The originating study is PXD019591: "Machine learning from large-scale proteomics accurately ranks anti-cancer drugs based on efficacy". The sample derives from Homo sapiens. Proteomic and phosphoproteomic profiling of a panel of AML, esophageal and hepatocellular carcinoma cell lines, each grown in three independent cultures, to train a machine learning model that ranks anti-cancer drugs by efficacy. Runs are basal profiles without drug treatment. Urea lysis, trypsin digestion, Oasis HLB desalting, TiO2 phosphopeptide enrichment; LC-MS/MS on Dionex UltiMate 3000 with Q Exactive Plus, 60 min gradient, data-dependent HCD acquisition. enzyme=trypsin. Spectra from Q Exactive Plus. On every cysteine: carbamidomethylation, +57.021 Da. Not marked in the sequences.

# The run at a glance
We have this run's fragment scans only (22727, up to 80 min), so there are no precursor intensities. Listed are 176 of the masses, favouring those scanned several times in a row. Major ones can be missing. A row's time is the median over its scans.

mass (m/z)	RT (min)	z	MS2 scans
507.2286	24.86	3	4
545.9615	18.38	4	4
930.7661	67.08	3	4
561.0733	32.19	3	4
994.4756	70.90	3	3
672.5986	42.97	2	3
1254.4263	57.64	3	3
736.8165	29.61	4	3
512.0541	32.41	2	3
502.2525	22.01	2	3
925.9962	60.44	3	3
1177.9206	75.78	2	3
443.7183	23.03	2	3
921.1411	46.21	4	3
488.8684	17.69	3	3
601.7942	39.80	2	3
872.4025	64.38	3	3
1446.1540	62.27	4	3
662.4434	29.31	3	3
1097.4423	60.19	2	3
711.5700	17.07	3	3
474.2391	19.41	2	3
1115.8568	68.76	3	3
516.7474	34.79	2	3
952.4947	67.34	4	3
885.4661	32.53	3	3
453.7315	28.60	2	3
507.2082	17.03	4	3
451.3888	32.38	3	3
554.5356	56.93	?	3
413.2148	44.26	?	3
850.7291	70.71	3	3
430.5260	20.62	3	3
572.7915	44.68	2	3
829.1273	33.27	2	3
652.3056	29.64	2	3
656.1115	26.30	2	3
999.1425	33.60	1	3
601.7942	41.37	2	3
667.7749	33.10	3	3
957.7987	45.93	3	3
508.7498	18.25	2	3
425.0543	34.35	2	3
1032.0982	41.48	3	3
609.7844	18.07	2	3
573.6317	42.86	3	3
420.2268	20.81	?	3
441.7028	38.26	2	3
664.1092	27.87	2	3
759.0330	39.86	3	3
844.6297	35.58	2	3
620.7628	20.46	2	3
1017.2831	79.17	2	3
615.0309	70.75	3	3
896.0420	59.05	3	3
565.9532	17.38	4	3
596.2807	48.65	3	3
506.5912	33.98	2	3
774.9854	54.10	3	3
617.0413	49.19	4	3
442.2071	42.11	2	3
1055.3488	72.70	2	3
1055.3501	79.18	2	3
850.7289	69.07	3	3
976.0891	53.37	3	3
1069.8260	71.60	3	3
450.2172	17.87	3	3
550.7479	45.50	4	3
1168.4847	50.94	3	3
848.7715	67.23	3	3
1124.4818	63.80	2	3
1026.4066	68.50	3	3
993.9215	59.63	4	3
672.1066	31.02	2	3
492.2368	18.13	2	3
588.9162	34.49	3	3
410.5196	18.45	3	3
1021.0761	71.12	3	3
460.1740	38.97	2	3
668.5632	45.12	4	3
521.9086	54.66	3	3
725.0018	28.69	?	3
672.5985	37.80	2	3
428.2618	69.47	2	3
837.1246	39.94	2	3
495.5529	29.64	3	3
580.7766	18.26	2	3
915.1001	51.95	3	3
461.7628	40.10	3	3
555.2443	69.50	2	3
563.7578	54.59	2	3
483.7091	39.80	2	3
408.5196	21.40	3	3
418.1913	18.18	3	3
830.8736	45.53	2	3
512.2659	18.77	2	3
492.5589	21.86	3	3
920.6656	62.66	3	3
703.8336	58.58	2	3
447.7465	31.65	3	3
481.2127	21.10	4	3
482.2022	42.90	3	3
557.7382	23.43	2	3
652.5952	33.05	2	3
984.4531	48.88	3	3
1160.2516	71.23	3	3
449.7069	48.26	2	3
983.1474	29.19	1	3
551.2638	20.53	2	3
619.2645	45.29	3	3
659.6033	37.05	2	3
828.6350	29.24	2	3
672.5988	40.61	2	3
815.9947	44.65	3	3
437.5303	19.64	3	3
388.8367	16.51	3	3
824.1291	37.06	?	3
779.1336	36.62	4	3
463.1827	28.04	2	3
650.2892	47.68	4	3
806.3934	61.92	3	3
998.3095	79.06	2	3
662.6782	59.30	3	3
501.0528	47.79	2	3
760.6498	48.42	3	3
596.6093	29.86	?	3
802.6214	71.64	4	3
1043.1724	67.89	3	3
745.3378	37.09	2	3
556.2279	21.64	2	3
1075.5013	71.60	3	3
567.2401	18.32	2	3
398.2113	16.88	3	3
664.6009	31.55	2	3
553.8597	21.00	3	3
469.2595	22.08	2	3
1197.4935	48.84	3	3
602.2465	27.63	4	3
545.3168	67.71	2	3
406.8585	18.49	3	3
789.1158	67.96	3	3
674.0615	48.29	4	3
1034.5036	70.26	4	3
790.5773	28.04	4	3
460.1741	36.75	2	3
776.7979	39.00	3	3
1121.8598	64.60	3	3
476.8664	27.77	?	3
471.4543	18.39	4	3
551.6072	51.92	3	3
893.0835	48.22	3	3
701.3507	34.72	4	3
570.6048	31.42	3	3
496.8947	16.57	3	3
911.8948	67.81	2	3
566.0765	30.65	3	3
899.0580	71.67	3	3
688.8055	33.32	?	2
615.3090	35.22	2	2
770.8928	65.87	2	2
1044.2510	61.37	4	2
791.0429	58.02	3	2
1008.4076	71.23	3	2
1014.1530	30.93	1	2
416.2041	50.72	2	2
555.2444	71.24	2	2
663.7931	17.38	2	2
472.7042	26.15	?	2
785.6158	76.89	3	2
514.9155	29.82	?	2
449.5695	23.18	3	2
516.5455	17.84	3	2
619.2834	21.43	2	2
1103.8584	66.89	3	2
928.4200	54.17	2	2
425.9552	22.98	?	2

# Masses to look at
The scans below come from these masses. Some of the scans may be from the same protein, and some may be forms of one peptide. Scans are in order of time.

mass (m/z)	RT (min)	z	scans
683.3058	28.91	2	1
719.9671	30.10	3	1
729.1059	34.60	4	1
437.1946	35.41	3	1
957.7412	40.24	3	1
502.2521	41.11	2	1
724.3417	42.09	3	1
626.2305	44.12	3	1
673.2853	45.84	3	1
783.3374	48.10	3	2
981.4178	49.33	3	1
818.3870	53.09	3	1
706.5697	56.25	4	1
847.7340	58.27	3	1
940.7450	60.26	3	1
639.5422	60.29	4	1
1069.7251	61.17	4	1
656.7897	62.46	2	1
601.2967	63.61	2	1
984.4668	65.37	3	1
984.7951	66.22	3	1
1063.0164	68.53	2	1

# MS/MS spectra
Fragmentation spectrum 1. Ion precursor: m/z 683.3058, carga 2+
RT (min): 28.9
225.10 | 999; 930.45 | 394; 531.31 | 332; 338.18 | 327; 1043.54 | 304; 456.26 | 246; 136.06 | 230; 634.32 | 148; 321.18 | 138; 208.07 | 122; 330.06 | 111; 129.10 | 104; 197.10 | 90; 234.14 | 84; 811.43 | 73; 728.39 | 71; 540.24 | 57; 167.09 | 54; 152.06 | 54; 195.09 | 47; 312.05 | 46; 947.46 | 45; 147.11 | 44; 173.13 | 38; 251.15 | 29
Peptide matches: {"SHISDQS[+79.9663]PLSSK": "99%"}
Matched peaks: y1-H2O (129.10), y1 (147.11), a2 (197.10), b2 (225.10), y2 (234.14), int. HI (251.15), y3 (321.18), b3 (338.18), y5 (531.31), b5 (540.24), prec-H3PO4²⁺ (634.32), y7-H3PO4 (728.39), y9-H3PO4 (930.45), b9-H3PO4 (947.46), y10-H3PO4 (1043.54)

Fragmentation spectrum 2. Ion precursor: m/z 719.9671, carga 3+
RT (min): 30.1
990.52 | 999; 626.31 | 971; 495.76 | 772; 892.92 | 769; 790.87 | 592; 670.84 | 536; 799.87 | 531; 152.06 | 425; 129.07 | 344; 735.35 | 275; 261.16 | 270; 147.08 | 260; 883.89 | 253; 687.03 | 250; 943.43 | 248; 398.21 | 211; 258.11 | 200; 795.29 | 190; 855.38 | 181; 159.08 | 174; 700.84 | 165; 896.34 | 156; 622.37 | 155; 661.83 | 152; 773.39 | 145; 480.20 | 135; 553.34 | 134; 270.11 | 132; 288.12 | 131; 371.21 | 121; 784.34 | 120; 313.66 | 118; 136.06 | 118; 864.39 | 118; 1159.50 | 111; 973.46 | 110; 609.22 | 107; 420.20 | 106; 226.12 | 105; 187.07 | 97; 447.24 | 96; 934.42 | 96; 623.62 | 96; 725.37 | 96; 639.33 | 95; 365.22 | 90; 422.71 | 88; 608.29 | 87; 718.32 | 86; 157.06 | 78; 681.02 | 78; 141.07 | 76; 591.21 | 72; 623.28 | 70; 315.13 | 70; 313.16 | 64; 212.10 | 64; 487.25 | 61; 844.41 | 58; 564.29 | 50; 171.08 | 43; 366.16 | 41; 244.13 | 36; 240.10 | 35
Peptide matches: {"SSTGEES[+79.9663]GSEHPPAVPMHNK": "90%", "SSTGEESGS[+79.9663]EHPPAVPMHNK": "5%"}
The doubt is over which residue is modified.
Matched peaks for the first candidate: int. TG-H2O (141.07), a2 (147.08), b2-H2O (157.06), int. TG (159.08), int. GE (187.07), y2-NH3 (244.13), b3-H2O (258.11), y2 (261.16), int. TGE-H2O (270.11), int. TGE (288.12), y5²⁺ (313.66), b4-H2O (315.13), int. PPAV (365.22), int. PMH (366.16), y3 (398.21), y8²⁺ (447.24), int. PMHN (480.20), y9-NH3²⁺ (487.25), y9²⁺ (495.76), y10²⁺ (564.29), y5 (626.31), y13²⁺ (700.84), y6 (725.37), y14-H3PO4²⁺ (735.35), y14²⁺ (784.34), y15-H3PO4²⁺ (799.87), y16-H3PO4²⁺ (864.39), y18-H3PO4²⁺ (943.43), y9 (990.52)

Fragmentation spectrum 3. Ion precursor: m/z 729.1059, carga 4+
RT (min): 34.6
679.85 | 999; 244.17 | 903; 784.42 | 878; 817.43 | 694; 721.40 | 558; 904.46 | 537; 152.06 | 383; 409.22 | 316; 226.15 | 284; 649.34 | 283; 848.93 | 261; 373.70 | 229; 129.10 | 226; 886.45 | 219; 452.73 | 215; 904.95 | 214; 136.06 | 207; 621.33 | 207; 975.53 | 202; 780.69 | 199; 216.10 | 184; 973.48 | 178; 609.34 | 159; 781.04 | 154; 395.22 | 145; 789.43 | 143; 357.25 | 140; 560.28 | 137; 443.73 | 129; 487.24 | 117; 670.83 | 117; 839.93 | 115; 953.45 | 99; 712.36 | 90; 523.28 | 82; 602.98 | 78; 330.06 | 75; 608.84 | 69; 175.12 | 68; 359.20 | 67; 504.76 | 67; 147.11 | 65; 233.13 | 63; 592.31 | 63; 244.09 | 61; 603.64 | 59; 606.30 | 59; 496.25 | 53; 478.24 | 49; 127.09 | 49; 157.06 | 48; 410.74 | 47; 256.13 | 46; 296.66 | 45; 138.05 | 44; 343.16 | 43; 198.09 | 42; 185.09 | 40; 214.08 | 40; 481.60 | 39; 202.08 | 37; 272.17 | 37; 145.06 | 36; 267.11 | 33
Peptide matches: {"GPGPRPSPASSQEGS[+79.9663]PQLQHHSSGILPK": "99%"}
Matched peaks: a2 (127.09), y1-H2O (129.10), int. SG (145.06), y1 (147.11), int. PS (185.09), int. SQ-H2O (198.09), int. SQ (216.10), y2-H2O (226.15), b5²⁺ (233.13), y2 (244.17), int. SPA (256.13), int. SPAS (343.16), y3 (357.25), b8²⁺ (373.70), b9²⁺ (409.22), y8-H2O²⁺ (410.74), b10-H2O²⁺ (443.73), b10²⁺ (452.73), b11-H2O²⁺ (487.24), b11²⁺ (496.25), b12²⁺ (560.28), y11²⁺ (608.84), b7 (649.34), y13²⁺ (721.40), y15-H3PO4²⁺ (784.42), a9 (789.43), b9 (817.43), y16-H3PO4²⁺ (848.93), b10-H2O (886.45), b10 (904.46), y17-NH3²⁺ (953.45), b11-H2O (973.48), y9 (975.53)

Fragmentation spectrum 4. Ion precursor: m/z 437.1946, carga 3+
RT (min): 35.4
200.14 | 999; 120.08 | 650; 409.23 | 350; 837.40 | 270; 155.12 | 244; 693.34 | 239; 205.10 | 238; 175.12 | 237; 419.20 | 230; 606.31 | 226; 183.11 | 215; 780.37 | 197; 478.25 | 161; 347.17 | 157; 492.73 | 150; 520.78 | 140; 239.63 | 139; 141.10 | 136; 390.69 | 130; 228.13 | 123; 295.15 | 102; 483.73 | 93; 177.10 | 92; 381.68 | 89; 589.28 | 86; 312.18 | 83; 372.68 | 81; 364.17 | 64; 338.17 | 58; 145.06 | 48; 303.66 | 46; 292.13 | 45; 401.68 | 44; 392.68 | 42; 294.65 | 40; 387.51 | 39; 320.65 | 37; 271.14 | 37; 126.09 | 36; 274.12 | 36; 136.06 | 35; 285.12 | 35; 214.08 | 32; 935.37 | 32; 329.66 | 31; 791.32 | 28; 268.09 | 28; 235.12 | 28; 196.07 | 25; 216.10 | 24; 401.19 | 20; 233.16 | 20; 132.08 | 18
Peptide matches: {"NIFGSSQS[+79.9663]PHR": "99%"}
Matched peaks: imm. F (120.08), int. GS (145.06), y1 (175.12), a2 (200.14), int. SQ (216.10), b2 (228.13), int. PH (235.12), y4-H3PO4²⁺ (239.63), int. FGS-H2O (274.12), int. FGS (292.13), y5-H3PO4²⁺ (303.66), y2 (312.18), y6-H3PO4²⁺ (347.17), y7-H3PO4²⁺ (390.69), y3 (409.23), y8-H3PO4²⁺ (419.20), y4-H3PO4 (478.25), y9-H3PO4²⁺ (492.73), y5-H3PO4 (606.31), y6-H3PO4 (693.34), y7-H3PO4 (780.37), y6 (791.32), y8-H3PO4 (837.40), y8 (935.37)

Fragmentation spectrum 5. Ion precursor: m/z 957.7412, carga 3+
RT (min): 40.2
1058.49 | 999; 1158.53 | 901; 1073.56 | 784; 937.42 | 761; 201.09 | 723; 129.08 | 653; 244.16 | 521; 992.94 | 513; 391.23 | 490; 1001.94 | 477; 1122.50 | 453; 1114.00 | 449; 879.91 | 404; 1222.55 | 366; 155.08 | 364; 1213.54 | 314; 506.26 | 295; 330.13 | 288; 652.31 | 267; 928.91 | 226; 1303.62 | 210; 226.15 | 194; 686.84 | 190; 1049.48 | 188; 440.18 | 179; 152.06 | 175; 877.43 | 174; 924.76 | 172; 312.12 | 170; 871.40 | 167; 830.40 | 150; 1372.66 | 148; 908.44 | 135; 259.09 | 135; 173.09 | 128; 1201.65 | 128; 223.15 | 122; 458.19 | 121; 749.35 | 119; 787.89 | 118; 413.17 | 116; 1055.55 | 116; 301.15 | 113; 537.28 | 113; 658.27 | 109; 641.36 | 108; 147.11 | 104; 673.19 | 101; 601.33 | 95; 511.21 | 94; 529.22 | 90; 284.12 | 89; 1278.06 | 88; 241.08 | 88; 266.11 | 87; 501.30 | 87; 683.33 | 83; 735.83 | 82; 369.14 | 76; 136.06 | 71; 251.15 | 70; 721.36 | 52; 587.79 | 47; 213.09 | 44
Peptide matches: {"GAAEEAELEDS[+79.9663]DDEEKPVKQDDFPK": "99%"}
Matched peaks: y1 (147.11), int. AE-CO (173.09), int. AE (201.09), y2-H2O (226.15), int. EE-H2O (241.08), y2 (244.16), int. EE (259.09), int. AEE-H2O (312.12), int. AEE (330.13), y3 (391.23), b5-H2O (440.18), b5 (458.19), y4 (506.26), b6-H2O (511.21), b6 (529.22), y9²⁺ (537.28), y10²⁺ (601.33), b7 (658.27), int. PVKQDD (683.33), y12-H2O²⁺ (721.36), y6 (749.35), y13²⁺ (787.89), y7 (877.43), y15-H3PO4²⁺ (879.91), y16-H3PO4²⁺ (937.42), y17-H3PO4²⁺ (1001.94), y9-H2O (1055.55), y18-H3PO4²⁺ (1058.49), y9 (1073.56), y20-H3PO4²⁺ (1158.53), y10 (1201.65)

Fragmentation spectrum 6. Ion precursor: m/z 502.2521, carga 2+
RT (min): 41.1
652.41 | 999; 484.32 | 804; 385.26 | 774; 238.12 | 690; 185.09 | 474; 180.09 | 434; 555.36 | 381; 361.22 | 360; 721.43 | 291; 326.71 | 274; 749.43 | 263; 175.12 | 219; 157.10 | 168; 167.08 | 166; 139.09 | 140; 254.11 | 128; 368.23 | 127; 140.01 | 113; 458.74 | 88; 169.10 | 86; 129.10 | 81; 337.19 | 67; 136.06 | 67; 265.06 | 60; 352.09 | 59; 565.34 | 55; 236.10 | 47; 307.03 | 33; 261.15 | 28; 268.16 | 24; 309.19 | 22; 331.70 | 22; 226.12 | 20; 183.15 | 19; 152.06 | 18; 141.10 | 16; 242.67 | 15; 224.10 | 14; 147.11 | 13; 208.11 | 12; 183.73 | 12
Peptide matches: {"SPS[+79.9663]PAVPLR": "98%"}
Matched peaks: int. PA-CO (141.10), a2 (157.10), b2-H2O (167.08), int. PA (169.10), y1 (175.12), b2 (185.09), y4²⁺ (242.67), b3-H3PO4 (254.11), int. PS[+79.9663] (265.06), int. PAV (268.16), y6²⁺ (326.71), b3 (352.09), y7-H3PO4²⁺ (361.22), y3-NH3 (368.23), y3 (385.26), y8²⁺ (458.74), y4 (484.32), y5 (555.36), y6 (652.41), y7-H3PO4 (721.43)

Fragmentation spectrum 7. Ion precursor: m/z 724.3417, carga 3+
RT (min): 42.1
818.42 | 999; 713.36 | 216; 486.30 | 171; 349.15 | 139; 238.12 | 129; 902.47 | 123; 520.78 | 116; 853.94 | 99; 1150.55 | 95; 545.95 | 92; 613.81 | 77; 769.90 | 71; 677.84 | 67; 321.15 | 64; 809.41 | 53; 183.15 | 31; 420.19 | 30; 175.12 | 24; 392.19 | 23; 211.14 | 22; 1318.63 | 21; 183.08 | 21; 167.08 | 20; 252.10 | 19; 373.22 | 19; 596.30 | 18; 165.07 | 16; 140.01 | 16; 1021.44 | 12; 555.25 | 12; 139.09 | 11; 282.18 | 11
Peptide matches: {"EAS[+79.9663]PAPLAQGEPGREDLPTR": "99%"}
Matched peaks: y1 (175.12), b2-H2O (183.08), int. PL-CO (183.15), int. PL (211.14), int. APL (282.18), y3 (373.22), y4 (486.30), y9²⁺ (520.78), int. PGRED (555.25), int. PLAQGE (596.30), y11²⁺ (613.81), y12²⁺ (677.84), y13²⁺ (713.36), y14²⁺ (769.90), y15-H2O²⁺ (809.41), y15²⁺ (818.42), y16²⁺ (853.94), y17²⁺ (902.47)

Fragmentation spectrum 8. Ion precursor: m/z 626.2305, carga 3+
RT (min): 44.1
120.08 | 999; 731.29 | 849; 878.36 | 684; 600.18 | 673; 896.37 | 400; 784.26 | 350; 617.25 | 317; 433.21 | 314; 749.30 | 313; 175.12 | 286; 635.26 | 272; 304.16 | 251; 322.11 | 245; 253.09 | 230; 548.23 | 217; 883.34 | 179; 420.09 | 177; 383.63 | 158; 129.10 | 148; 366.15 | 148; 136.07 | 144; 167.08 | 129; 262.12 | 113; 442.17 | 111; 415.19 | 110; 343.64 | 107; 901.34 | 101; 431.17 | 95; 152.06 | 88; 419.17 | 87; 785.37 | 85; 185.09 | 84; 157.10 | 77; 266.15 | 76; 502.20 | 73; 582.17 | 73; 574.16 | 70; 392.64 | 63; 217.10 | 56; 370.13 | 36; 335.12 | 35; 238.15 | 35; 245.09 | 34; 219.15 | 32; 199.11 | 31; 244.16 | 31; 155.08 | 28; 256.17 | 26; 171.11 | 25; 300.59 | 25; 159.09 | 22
Peptide matches: {"DHS[+79.9663]PT[+79.9663]PSVFNSDEER": "95%"}
Matched peaks: imm. F (120.08), int. PS-CO (157.10), int. PS-H2O (167.08), y1 (175.12), int. PS (185.09), b2 (253.09), int. FN (262.12), b5-H3PO4²⁺ (300.59), y2 (304.16), b3-H3PO4 (322.11), y6-H2O²⁺ (366.15), b7-H3PO4²⁺ (392.64), y3-H2O (415.19), b4-H3PO4 (419.17), b3 (420.09), y3 (433.21), b8-H3PO4²⁺ (442.17), y4 (548.23), b5-H3PO4 (600.18), y5-H2O (617.25), y5 (635.26), y6-H2O (731.29), y6 (749.30), b7-H3PO4 (784.26), y7-H2O (878.36), b8-H3PO4 (883.34), y7 (896.37)

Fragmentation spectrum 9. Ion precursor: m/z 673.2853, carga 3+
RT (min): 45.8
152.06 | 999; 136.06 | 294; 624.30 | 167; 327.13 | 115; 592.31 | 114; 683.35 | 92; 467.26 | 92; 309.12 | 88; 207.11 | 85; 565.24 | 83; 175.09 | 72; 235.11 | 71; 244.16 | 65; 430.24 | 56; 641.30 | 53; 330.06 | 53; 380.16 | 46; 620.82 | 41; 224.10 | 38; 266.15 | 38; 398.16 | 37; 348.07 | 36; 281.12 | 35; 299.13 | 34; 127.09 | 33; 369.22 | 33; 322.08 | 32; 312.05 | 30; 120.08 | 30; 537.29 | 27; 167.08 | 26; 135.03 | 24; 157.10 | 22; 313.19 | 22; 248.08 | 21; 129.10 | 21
Peptide matches: {"[-17.0265]-QNTASPGS[+79.9663]PVNSHLPGS[+79.9663]PK": "65%", "[-17.0265]-QNTASPGSPVNS[+79.9663]HLPGS[+79.9663]PK": "15%", "[-17.0265]-QNTAS[+79.9663]PGSPVNSHLPGS[+79.9663]PK": "5%"}
The doubt is over which residue is modified.
Matched peaks for the first candidate: y1-H2O (129.10), y3-H3PO4²⁺ (157.10), y2 (244.16), a3 (299.13), b3-H2O (309.12), y3-H3PO4 (313.19), int. PGS[+79.9663] (322.08), b3 (327.13), b4-H2O (380.16), b4 (398.16), y5-H3PO4 (467.26), y5 (565.24), y12-H3PO4²⁺ (641.30)

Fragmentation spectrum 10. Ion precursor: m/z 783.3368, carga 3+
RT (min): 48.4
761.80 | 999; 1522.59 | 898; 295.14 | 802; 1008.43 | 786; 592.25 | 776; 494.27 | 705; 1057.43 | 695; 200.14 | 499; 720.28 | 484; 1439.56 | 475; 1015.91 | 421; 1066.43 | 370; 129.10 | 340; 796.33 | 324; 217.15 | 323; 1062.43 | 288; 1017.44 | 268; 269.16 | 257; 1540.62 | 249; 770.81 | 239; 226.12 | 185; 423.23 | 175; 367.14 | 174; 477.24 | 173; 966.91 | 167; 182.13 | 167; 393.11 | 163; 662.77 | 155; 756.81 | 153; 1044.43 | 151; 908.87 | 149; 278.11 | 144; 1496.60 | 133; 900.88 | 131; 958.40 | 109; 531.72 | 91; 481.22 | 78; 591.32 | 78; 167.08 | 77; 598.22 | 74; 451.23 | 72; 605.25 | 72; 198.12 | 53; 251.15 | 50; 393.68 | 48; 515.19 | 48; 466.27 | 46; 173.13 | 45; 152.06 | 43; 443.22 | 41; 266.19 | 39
Peptide matches: {"AKS[+79.9663]PQPPVEEEDEHFDDTVV": "99%"}
Matched peaks: b2-H2O (182.13), b2 (200.14), y2 (217.15), b3-H3PO4 (269.16), b3 (367.14), int. S[+79.9663]PQ (393.11), b7²⁺ (393.68), int. PPVE (423.23), b8²⁺ (443.22), y8²⁺ (481.22), b5-H3PO4 (494.27), int. HFDD (515.19), b6-H3PO4 (591.32), b5 (592.25), b15²⁺ (900.88), b16²⁺ (958.40), b17-H3PO4²⁺ (966.91), b17²⁺ (1015.91), b18-H3PO4²⁺ (1017.44), b18-H2O²⁺ (1057.43), b18²⁺ (1066.43)

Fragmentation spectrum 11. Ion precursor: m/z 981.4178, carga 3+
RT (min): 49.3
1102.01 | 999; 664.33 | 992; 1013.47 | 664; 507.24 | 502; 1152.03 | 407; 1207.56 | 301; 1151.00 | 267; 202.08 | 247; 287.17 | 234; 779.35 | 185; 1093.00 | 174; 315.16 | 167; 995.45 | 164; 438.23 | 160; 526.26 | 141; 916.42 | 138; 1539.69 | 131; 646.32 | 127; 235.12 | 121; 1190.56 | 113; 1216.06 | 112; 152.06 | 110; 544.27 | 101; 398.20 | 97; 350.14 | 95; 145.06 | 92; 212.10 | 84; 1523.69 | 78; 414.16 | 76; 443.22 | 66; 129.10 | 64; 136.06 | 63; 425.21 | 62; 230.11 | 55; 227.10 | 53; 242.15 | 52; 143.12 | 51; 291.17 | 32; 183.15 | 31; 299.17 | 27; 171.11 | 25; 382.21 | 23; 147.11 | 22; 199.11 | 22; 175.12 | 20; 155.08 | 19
Peptide matches: {"SGGLQTPECLS[+79.9663]REGS[+79.9663]PIPHDPEFGSK": "90%"}
Matched peaks: y1-H2O (129.10), int. GL-CO (143.12), b2 (145.06), y1 (147.11), int. GL (171.11), int. TP (199.11), b3 (202.08), int. QT-H2O (212.10), int. PE (227.10), int. QT (230.11), int. PH (235.12), int. LQ (242.15), a4 (287.17), y3 (291.17), int. GLQ (299.17), b4 (315.16), int. PHD (350.14), b5-H2O (425.21), y4 (438.23), b5 (443.22), y9²⁺ (507.24), b6-H2O (526.26), b6 (544.27), y6-H2O (646.32), y6 (664.33), y7 (779.35), y9-H2O (995.45), y9 (1013.47), y20-H3PO4²⁺ (1151.00)

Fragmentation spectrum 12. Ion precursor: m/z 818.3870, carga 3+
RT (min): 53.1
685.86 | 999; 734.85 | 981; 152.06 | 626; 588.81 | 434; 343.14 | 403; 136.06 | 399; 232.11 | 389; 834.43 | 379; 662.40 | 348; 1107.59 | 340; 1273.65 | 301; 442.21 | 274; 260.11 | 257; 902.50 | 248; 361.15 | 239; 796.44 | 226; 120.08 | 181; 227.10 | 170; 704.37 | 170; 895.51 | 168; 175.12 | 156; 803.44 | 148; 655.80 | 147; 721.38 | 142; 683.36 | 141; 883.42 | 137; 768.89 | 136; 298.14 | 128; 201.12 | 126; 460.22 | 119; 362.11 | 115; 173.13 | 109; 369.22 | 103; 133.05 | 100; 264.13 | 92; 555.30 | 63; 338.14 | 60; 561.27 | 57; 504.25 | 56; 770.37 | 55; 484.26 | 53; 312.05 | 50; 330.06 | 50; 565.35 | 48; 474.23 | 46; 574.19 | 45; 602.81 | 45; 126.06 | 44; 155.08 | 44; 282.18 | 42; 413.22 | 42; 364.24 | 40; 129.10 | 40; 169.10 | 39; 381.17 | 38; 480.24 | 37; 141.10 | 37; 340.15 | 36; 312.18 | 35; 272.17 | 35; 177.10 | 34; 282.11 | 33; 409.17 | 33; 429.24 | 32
Peptide matches: {"CVTVVEPEAPPS[+79.9663]PDVLQAATHR": "99%"}
Matched peaks: int. AP-CO (141.10), int. AP (169.10), int. VT-CO (173.13), y1 (175.12), int. VT (201.12), int. EP (227.10), a2 (232.11), b2 (260.11), int. PEA (298.14), y2 (312.18), b3-H2O (343.14), b3 (361.15), int. PPS[+79.9663] (362.11), y3 (413.22), int. TVVE (429.24), b4-H2O (442.21), b4 (460.22), y4 (484.26), y5 (555.30), int. PPS[+79.9663]PD (574.19), y11-H3PO4²⁺ (588.81), y6 (683.36), y13-H3PO4²⁺ (685.86), y14-H3PO4²⁺ (721.38), y13²⁺ (734.85), y14²⁺ (770.37), y7 (796.44), y16-H3PO4²⁺ (834.43), y16²⁺ (883.42), y8 (895.51), y10 (1107.59), y12-H3PO4 (1273.65)

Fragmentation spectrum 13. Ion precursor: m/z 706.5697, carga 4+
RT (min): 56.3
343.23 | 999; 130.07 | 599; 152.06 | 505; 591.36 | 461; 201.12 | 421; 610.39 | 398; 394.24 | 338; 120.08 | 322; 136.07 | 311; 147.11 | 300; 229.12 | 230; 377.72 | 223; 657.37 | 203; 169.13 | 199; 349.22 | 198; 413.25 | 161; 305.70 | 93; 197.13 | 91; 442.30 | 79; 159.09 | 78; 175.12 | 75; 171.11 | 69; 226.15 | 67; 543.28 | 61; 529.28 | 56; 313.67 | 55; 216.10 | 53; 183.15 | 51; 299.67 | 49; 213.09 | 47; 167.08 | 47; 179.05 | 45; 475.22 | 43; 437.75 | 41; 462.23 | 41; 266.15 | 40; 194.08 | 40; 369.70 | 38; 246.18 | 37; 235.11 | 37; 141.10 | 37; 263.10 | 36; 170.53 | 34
Peptide matches: {"GLKTLPS[+79.9663]QSEMMAEIS[+79.9663]KAQEEIDK": "20%", "GLKTLPSQS[+79.9663]EMMAEIS[+79.9663]KAQEEIDK": "15%", "GLKT[+79.9663]LPSQSEMMAEIS[+79.9663]KAQEEIDK": "10%", "GLKTLPS[+79.9663]QS[+79.9663]EMMAEISKAQEEIDK": "5%"}
The doubt is over which residue is modified.
Matched peaks for the first candidate: b3-H2O²⁺ (141.10), y1 (147.11), b2 (171.11), b6²⁺ (305.70), b6 (610.39)

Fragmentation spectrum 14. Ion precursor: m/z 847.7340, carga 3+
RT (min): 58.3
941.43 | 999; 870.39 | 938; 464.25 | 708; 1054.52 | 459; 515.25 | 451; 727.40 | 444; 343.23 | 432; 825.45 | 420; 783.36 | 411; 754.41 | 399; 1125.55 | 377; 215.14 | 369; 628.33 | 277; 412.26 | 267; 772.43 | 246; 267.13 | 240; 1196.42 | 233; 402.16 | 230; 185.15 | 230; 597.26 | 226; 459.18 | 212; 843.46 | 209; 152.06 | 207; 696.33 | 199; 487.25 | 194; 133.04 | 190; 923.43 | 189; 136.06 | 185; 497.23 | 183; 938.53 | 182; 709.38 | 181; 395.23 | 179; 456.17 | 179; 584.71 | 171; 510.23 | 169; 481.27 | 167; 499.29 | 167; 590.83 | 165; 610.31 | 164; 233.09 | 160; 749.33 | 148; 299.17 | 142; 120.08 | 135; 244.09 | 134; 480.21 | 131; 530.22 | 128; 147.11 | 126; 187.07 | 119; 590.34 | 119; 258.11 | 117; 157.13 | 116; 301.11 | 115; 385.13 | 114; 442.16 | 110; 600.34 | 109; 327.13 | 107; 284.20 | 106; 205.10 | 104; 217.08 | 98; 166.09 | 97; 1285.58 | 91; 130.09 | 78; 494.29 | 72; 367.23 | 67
Peptide matches: {"TDQGILVTNQDACALASSVSS[+79.9663]PVK": "99%"}
Matched peaks: y1-NH3 (130.09), imm. C(cam) (133.04), y1 (147.11), int. DA (187.07), b2 (217.08), int. DQ (244.09), int. GIL (284.20), int. QGI (299.17), int. DQG (301.11), b3-H2O (327.13), y3 (343.23), b4-NH3 (385.13), b4 (402.16), y4-H3PO4 (412.26), int. TNQD (459.18), a5 (487.25), b5-H2O (497.23), y5-H3PO4 (499.29), y4 (510.23), b5 (515.25), y5 (597.26), a6 (600.34), b6-H2O (610.31), b6 (628.33), y6 (696.33), b7-H2O (709.38), b7 (727.40), y8-H3PO4 (772.43), y7 (783.36), y9-H3PO4 (843.46), y8 (870.39), y9-H2O (923.43), y9 (941.43), y10 (1054.52), y11 (1125.55), y12 (1285.58)

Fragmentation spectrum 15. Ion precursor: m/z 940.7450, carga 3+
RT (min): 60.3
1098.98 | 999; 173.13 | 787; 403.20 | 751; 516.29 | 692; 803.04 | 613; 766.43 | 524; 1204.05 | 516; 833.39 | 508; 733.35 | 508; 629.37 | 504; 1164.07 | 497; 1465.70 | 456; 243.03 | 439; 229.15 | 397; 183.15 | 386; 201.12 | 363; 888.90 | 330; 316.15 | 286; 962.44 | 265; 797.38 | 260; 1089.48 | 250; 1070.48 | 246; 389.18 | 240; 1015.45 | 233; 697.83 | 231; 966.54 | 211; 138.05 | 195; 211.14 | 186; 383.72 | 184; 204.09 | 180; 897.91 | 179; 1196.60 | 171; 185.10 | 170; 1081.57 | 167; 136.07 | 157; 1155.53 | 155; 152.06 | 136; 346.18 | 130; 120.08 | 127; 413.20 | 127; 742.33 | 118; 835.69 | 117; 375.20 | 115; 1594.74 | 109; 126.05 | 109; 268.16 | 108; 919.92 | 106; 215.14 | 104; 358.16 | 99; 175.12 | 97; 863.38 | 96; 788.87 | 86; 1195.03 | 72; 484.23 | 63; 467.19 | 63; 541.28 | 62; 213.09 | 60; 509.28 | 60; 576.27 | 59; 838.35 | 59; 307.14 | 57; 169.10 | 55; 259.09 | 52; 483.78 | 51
Peptide matches: {"SLDPLGSEEEAEAS[+79.9663]EDDSLHLLGGGGR": "99%"}
Matched peaks: a2 (173.13), y1 (175.12), int. PL-CO (183.15), b2 (201.12), int. PL (211.14), int. DP (213.09), int. EE (259.09), int. PLG (268.16), b3 (316.15), y4 (346.18), y8-NH3²⁺ (375.20), y8²⁺ (383.72), y5 (403.20), b4 (413.20), y10²⁺ (483.78), y6 (516.29), y11²⁺ (541.28), y7 (629.37), y14-H3PO4²⁺ (697.83), y15-H3PO4²⁺ (733.35), y8 (766.43), y17-H3PO4²⁺ (833.39), y24³⁺ (835.69), y16-NH3²⁺ (838.35), y18-H3PO4²⁺ (897.91), y19-H3PO4²⁺ (962.44), y10 (966.54), y21-H3PO4²⁺ (1070.48), y11 (1081.57), y22-H3PO4²⁺ (1098.98), y12 (1196.60), y24-H3PO4²⁺ (1204.05), y15-H3PO4 (1465.70), y16-H3PO4 (1594.74)

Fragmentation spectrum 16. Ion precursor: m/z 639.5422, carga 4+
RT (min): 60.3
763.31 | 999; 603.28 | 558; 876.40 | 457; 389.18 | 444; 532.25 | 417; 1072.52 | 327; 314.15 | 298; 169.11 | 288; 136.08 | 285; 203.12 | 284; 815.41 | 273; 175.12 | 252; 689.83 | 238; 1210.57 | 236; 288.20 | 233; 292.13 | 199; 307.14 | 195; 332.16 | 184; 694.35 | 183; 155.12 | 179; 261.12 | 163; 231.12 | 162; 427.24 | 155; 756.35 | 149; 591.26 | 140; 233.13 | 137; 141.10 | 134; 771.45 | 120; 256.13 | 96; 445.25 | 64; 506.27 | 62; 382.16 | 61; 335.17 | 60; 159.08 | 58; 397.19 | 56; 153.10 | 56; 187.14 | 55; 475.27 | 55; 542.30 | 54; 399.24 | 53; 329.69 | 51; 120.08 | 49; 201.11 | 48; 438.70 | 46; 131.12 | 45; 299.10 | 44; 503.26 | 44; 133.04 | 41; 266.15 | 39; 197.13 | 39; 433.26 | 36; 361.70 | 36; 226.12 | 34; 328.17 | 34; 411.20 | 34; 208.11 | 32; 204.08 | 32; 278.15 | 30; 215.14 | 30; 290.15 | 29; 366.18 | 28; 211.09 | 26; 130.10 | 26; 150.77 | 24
Peptide matches: {"VMTIPYQPMPASS[+79.9663]PVICAGGQDR": "70%", "VMTIPYQPMPAS[+79.9663]SPVICAGGQDR": "20%"}
The doubt is over which residue is modified.
Matched peaks for the first candidate: imm. C(cam) (133.04), imm. Y (136.08), y1 (175.12), int. TI-CO (187.14), int. PV (197.13), a2 (203.12), int. TI (215.14), int. QP (226.12), b2 (231.12), int. PY-CO (233.13), int. PAS (256.13), int. PY (261.12), y2 (290.15), int. YQ (292.13), b3-H2O (314.15), b3 (332.16), y7²⁺ (382.16), int. PYQ (389.18), int. PMPA (397.19), b4-H2O (427.24), y8²⁺ (438.70), b4 (445.25), y5 (532.25), b5 (542.30), y6 (603.28), y7 (763.31), b7-H2O (815.41), y8 (876.40), y10 (1072.52)

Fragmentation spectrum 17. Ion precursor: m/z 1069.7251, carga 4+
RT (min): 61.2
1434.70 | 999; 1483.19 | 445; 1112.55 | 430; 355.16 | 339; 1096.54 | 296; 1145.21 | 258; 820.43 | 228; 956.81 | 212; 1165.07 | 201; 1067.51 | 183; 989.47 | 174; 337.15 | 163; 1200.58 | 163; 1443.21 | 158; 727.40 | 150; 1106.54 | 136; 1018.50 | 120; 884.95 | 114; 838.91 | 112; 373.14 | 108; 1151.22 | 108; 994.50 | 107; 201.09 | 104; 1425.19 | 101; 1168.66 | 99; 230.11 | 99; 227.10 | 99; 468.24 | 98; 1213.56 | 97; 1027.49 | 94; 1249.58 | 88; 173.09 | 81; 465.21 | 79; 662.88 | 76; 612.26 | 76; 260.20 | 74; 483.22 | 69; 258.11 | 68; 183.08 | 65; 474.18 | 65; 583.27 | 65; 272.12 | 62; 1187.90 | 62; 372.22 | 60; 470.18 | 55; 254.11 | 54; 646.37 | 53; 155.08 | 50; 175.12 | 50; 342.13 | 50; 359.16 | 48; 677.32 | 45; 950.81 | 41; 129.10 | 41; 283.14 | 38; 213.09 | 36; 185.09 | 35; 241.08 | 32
Peptide matches: {"EAATQEDPEQLPELEAHGVS[+79.9663]ES[+79.9663]EGEERPVAEEEILLR": "35%", "EAAT[+79.9663]QEDPEQLPELEAHGVS[+79.9663]ESEGEERPVAEEEILLR": "25%", "EAAT[+79.9663]QEDPEQLPELEAHGVSES[+79.9663]EGEERPVAEEEILLR": "25%"}
The doubt is over which residue is modified.
Matched peaks for the first candidate: a2 (173.09), y1 (175.12), b2 (201.09), b3-H2O (254.11), b3 (272.12), int. EDP (342.13), b4-H2O (355.16), int. TQE (359.16), int. PEQL (468.24), int. QEDP (470.18), int. TQED (474.18), b5-H2O (483.22), b6-H2O (612.26), y11²⁺ (662.88), int. PELEAH (677.32), y12²⁺ (727.40), y14²⁺ (820.43), y15²⁺ (884.95), y18-H3PO4²⁺ (1067.51), y10 (1168.66), y22-H3PO4²⁺ (1249.58)

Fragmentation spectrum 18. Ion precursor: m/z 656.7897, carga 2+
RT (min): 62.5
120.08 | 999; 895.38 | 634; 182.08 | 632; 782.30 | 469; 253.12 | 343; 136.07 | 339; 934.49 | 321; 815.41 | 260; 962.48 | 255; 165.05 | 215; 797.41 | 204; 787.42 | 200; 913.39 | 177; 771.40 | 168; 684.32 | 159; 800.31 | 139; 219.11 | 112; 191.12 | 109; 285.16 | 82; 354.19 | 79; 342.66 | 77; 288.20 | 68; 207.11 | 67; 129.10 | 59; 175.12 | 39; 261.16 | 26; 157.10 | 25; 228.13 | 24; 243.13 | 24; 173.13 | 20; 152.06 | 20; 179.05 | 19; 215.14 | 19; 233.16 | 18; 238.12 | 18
Peptide matches: {"RQS[+79.9663]FGGSLFAY": "95%"}
Matched peaks: imm. F (120.08), imm. Y (136.07), y1 (182.08), int. FA-CO (191.12), int. FA (219.11), y2 (253.12), int. LF (261.16), b2 (285.16), b3-H3PO4 (354.19), b7-H2O (782.30), b7 (800.31), b8-H3PO4 (815.41), b8-H2O (895.38), b8 (913.39), b9-H3PO4 (962.48)

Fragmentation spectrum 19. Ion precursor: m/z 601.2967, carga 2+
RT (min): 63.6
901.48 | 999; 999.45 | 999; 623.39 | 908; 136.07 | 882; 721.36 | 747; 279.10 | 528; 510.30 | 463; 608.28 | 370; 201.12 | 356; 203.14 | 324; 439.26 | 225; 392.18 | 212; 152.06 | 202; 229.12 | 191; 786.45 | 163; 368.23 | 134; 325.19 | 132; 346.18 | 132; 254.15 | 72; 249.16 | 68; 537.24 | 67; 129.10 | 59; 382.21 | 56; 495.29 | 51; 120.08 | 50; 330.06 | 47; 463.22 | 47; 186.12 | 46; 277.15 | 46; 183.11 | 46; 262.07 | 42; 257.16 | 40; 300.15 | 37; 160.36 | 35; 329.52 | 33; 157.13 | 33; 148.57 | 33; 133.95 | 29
Peptide matches: {"KGS[+79.9663]LAALYDLA": "99%"}
Matched peaks: imm. Y (136.07), b2 (186.12), int. DL-CO (201.12), y2 (203.14), int. DL (229.12), int. LY-CO (249.16), int. LY (277.15), int. YD (279.10), y3-H2O (300.15), b4-H3PO4 (368.23), int. LYD (392.18), b5-H3PO4 (439.26), y4-H2O (463.22), b6-H3PO4 (510.30), b5 (537.24), b6 (608.28), b7-H3PO4 (623.39), b7 (721.36), b8-H3PO4 (786.45), b9-H3PO4 (901.48), b9 (999.45)

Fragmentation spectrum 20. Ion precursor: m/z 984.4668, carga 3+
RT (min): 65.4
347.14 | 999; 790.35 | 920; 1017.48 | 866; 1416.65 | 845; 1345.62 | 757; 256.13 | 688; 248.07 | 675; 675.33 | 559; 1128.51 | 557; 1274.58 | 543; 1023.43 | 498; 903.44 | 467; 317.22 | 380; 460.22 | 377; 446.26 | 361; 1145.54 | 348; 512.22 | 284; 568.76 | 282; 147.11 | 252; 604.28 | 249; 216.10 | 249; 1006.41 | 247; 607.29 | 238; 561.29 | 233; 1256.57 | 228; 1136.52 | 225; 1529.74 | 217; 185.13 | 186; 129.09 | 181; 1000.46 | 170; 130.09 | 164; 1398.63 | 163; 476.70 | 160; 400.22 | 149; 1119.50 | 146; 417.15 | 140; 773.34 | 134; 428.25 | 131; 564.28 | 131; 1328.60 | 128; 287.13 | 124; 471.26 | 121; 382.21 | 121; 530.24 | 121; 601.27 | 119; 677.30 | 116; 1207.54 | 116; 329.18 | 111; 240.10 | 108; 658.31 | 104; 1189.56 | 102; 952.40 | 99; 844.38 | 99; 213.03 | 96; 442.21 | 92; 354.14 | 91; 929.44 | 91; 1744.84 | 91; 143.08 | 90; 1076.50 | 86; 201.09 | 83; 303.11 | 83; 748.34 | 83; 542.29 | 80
Peptide matches: {"SCVLFNCAALASQIAAEQNLDNDEGLK": "99%"}
Matched peaks: y1-NH3 (130.09), int. AA (143.08), y1 (147.11), int. AL (185.13), int. AE (201.09), int. SQ (216.10), b2 (248.07), int. ASQ (287.13), int. CAA (303.11), y3 (317.22), int. SQI (329.18), b3 (347.14), int. LASQ (400.22), int. NCAA (417.15), y4-H2O (428.25), b4-H2O (442.21), y4 (446.26), b4 (460.22), y5 (561.29), b5 (607.29), y6-NH3 (658.31), y6 (675.33), y7 (790.35), y8 (903.44), b8 (952.40), y9-NH3 (1000.46), b9-NH3 (1006.41), y9 (1017.48), b9 (1023.43), b10-NH3 (1119.50), y10-NH3 (1128.51), b10 (1136.52), y10 (1145.54), y11-H2O (1256.57), y11 (1274.58), y12-NH3 (1328.60), y12 (1345.62), y13 (1416.65), y14 (1529.74), y16 (1744.84)

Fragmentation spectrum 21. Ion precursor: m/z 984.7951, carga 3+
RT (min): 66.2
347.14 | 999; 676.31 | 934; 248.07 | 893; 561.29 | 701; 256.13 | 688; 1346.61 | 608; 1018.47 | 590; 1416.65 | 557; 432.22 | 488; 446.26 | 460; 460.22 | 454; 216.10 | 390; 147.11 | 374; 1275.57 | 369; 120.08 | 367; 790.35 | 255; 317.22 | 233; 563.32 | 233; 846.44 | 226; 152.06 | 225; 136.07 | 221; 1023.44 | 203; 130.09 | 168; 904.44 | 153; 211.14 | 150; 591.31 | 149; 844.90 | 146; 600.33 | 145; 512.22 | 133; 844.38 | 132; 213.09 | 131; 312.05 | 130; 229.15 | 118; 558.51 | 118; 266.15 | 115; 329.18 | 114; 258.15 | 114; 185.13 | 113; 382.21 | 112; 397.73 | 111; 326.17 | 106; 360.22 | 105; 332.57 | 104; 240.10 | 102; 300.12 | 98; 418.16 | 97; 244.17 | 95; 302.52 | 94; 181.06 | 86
Relative to scan 20, this peptide measures about 0.98 Da heavier. Recurring here: that scan's b2, b3, b4, b9, y1, y3, y4 and y5. Moved by the same mass: scan 20's y6 to 676.31, y8 to 904.44, y9 to 1018.47, y11 to 1275.57, y12 to 1346.61.
Peptide matches: {"SCVLFNCAALASQIAAEQNLDN[+0.9840]DEGLK": "95%"}
Matched peaks: imm. F (120.08), y1-NH3 (130.09), y1 (147.11), int. AL (185.13), int. SQ (216.10), b2 (248.07), y3 (317.22), int. SQI (329.18), b3 (347.14), a4 (432.22), y4 (446.26), b4 (460.22), y5 (561.29), y6 (676.31), y8 (904.44), y9 (1018.47), b9 (1023.44), y11 (1275.57), y12 (1346.61)

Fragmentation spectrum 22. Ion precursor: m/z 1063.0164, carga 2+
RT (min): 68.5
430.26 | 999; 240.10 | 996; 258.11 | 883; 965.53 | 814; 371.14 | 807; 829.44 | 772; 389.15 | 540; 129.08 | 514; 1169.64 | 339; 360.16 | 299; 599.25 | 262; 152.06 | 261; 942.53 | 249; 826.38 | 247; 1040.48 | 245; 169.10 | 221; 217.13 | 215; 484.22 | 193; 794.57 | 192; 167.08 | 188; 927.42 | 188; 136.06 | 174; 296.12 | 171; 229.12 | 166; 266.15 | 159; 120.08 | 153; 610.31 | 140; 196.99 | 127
Peptide matches: {"EQMIDLQNLLTTQS[+79.9663]PSVK": "85%"}
Matched peaks: int. ID (229.12), b2-H2O (240.10), b2 (258.11), int. MID (360.16), b3-H2O (371.14), b3 (389.15), y4 (430.26), b4-H2O (484.22), b5-H2O (599.25), y7 (826.38), y8-H3PO4 (829.44), y8 (927.42), y9-H3PO4 (942.53), y9 (1040.48), y11-H3PO4 (1169.64)

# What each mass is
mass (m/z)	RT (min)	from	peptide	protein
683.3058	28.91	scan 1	SHISDQS[+79.9663]PLSSK	TMPO
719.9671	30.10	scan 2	SSTGEES[+79.9663]GSEHPPAVPMHNK (site uncertain)	RRP1B
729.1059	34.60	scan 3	GPGPRPSPASSQEGS[+79.9663]PQLQHHSSGILPK	PSD4
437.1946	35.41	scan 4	NIFGSSQS[+79.9663]PHR	RAB44
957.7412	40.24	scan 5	GAAEEAELEDS[+79.9663]DDEEKPVKQDDFPK	TFIP11
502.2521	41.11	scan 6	SPS[+79.9663]PAVPLR	NFRKB
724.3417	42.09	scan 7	EAS[+79.9663]PAPLAQGEPGREDLPTR	PHRF1
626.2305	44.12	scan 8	DHS[+79.9663]PT[+79.9663]PSVFNSDEER	FIP1L1
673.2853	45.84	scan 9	[-17.0265]-QNTASPGS[+79.9663]PVNSHLPGS[+79.9663]PK (site uncertain)	PSD4
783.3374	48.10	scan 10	AKS[+79.9663]PQPPVEEEDEHFDDTVV	HNRNPU
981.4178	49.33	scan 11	SGGLQTPECLS[+79.9663]REGS[+79.9663]PIPHDPEFGSK	FOXK1
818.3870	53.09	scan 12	CVTVVEPEAPPS[+79.9663]PDVLQAATHR	PHRF1
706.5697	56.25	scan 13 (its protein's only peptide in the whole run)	GLKTLPS[+79.9663]QSEMMAEIS[+79.9663]KAQEEIDK (only a guess)	FMO5, if the peptide is right (rests on one peptide)
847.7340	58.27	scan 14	TDQGILVTNQDACALASSVSS[+79.9663]PVK	MGA
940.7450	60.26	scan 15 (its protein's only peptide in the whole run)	SLDPLGSEEEAEAS[+79.9663]EDDSLHLLGGGGR	PWP2 (rests on one peptide)
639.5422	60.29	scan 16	VMTIPYQPMPASS[+79.9663]PVICAGGQDR (site uncertain)	PCBP1
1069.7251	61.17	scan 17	EAATQEDPEQLPELEAHGVS[+79.9663]ES[+79.9663]EGEERPVAEEEILLR (site uncertain)	UTP14A
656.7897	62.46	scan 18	RQS[+79.9663]FGGSLFAY	ARID3A
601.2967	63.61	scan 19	KGS[+79.9663]LAALYDLA	NFRKB
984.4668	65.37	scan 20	SCVLFNCAALASQIAAEQNLDNDEGLK	PDCD6IP
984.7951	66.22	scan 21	SCVLFNCAALASQIAAEQNLDN[+0.9840]DEGLK	PDCD6IP
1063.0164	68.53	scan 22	EQMIDLQNLLTTQS[+79.9663]PSVK	UTP14A

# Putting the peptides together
- Scans 3 and 9: 2 peptides of PH and SEC7 domain-containing protein 4 (PSD4, Q8NDX1). These scans cover residues 127-145 and 455-482 of its 1056 residues.
- Scans 6 and 19: 2 peptides of Nuclear factor related to kappa-B-binding protein (NFRKB, Q6P4R8). These scans cover residues 226-234 and 296-306 of its 1299 residues.
- Scans 7 and 12: 2 peptides of PHD and RING finger domain-containing protein 1 (PHRF1, Q9P1Y6). These scans cover residues 962-983 and 1200-1219 of its 1649 residues.
- Scans 17 and 22: 2 peptides of U3 small nucleolar RNA-associated protein 14 homolog A (UTP14A, Q9BVJ6). These scans cover residues 386-422 and 556-573 of its 771 residues.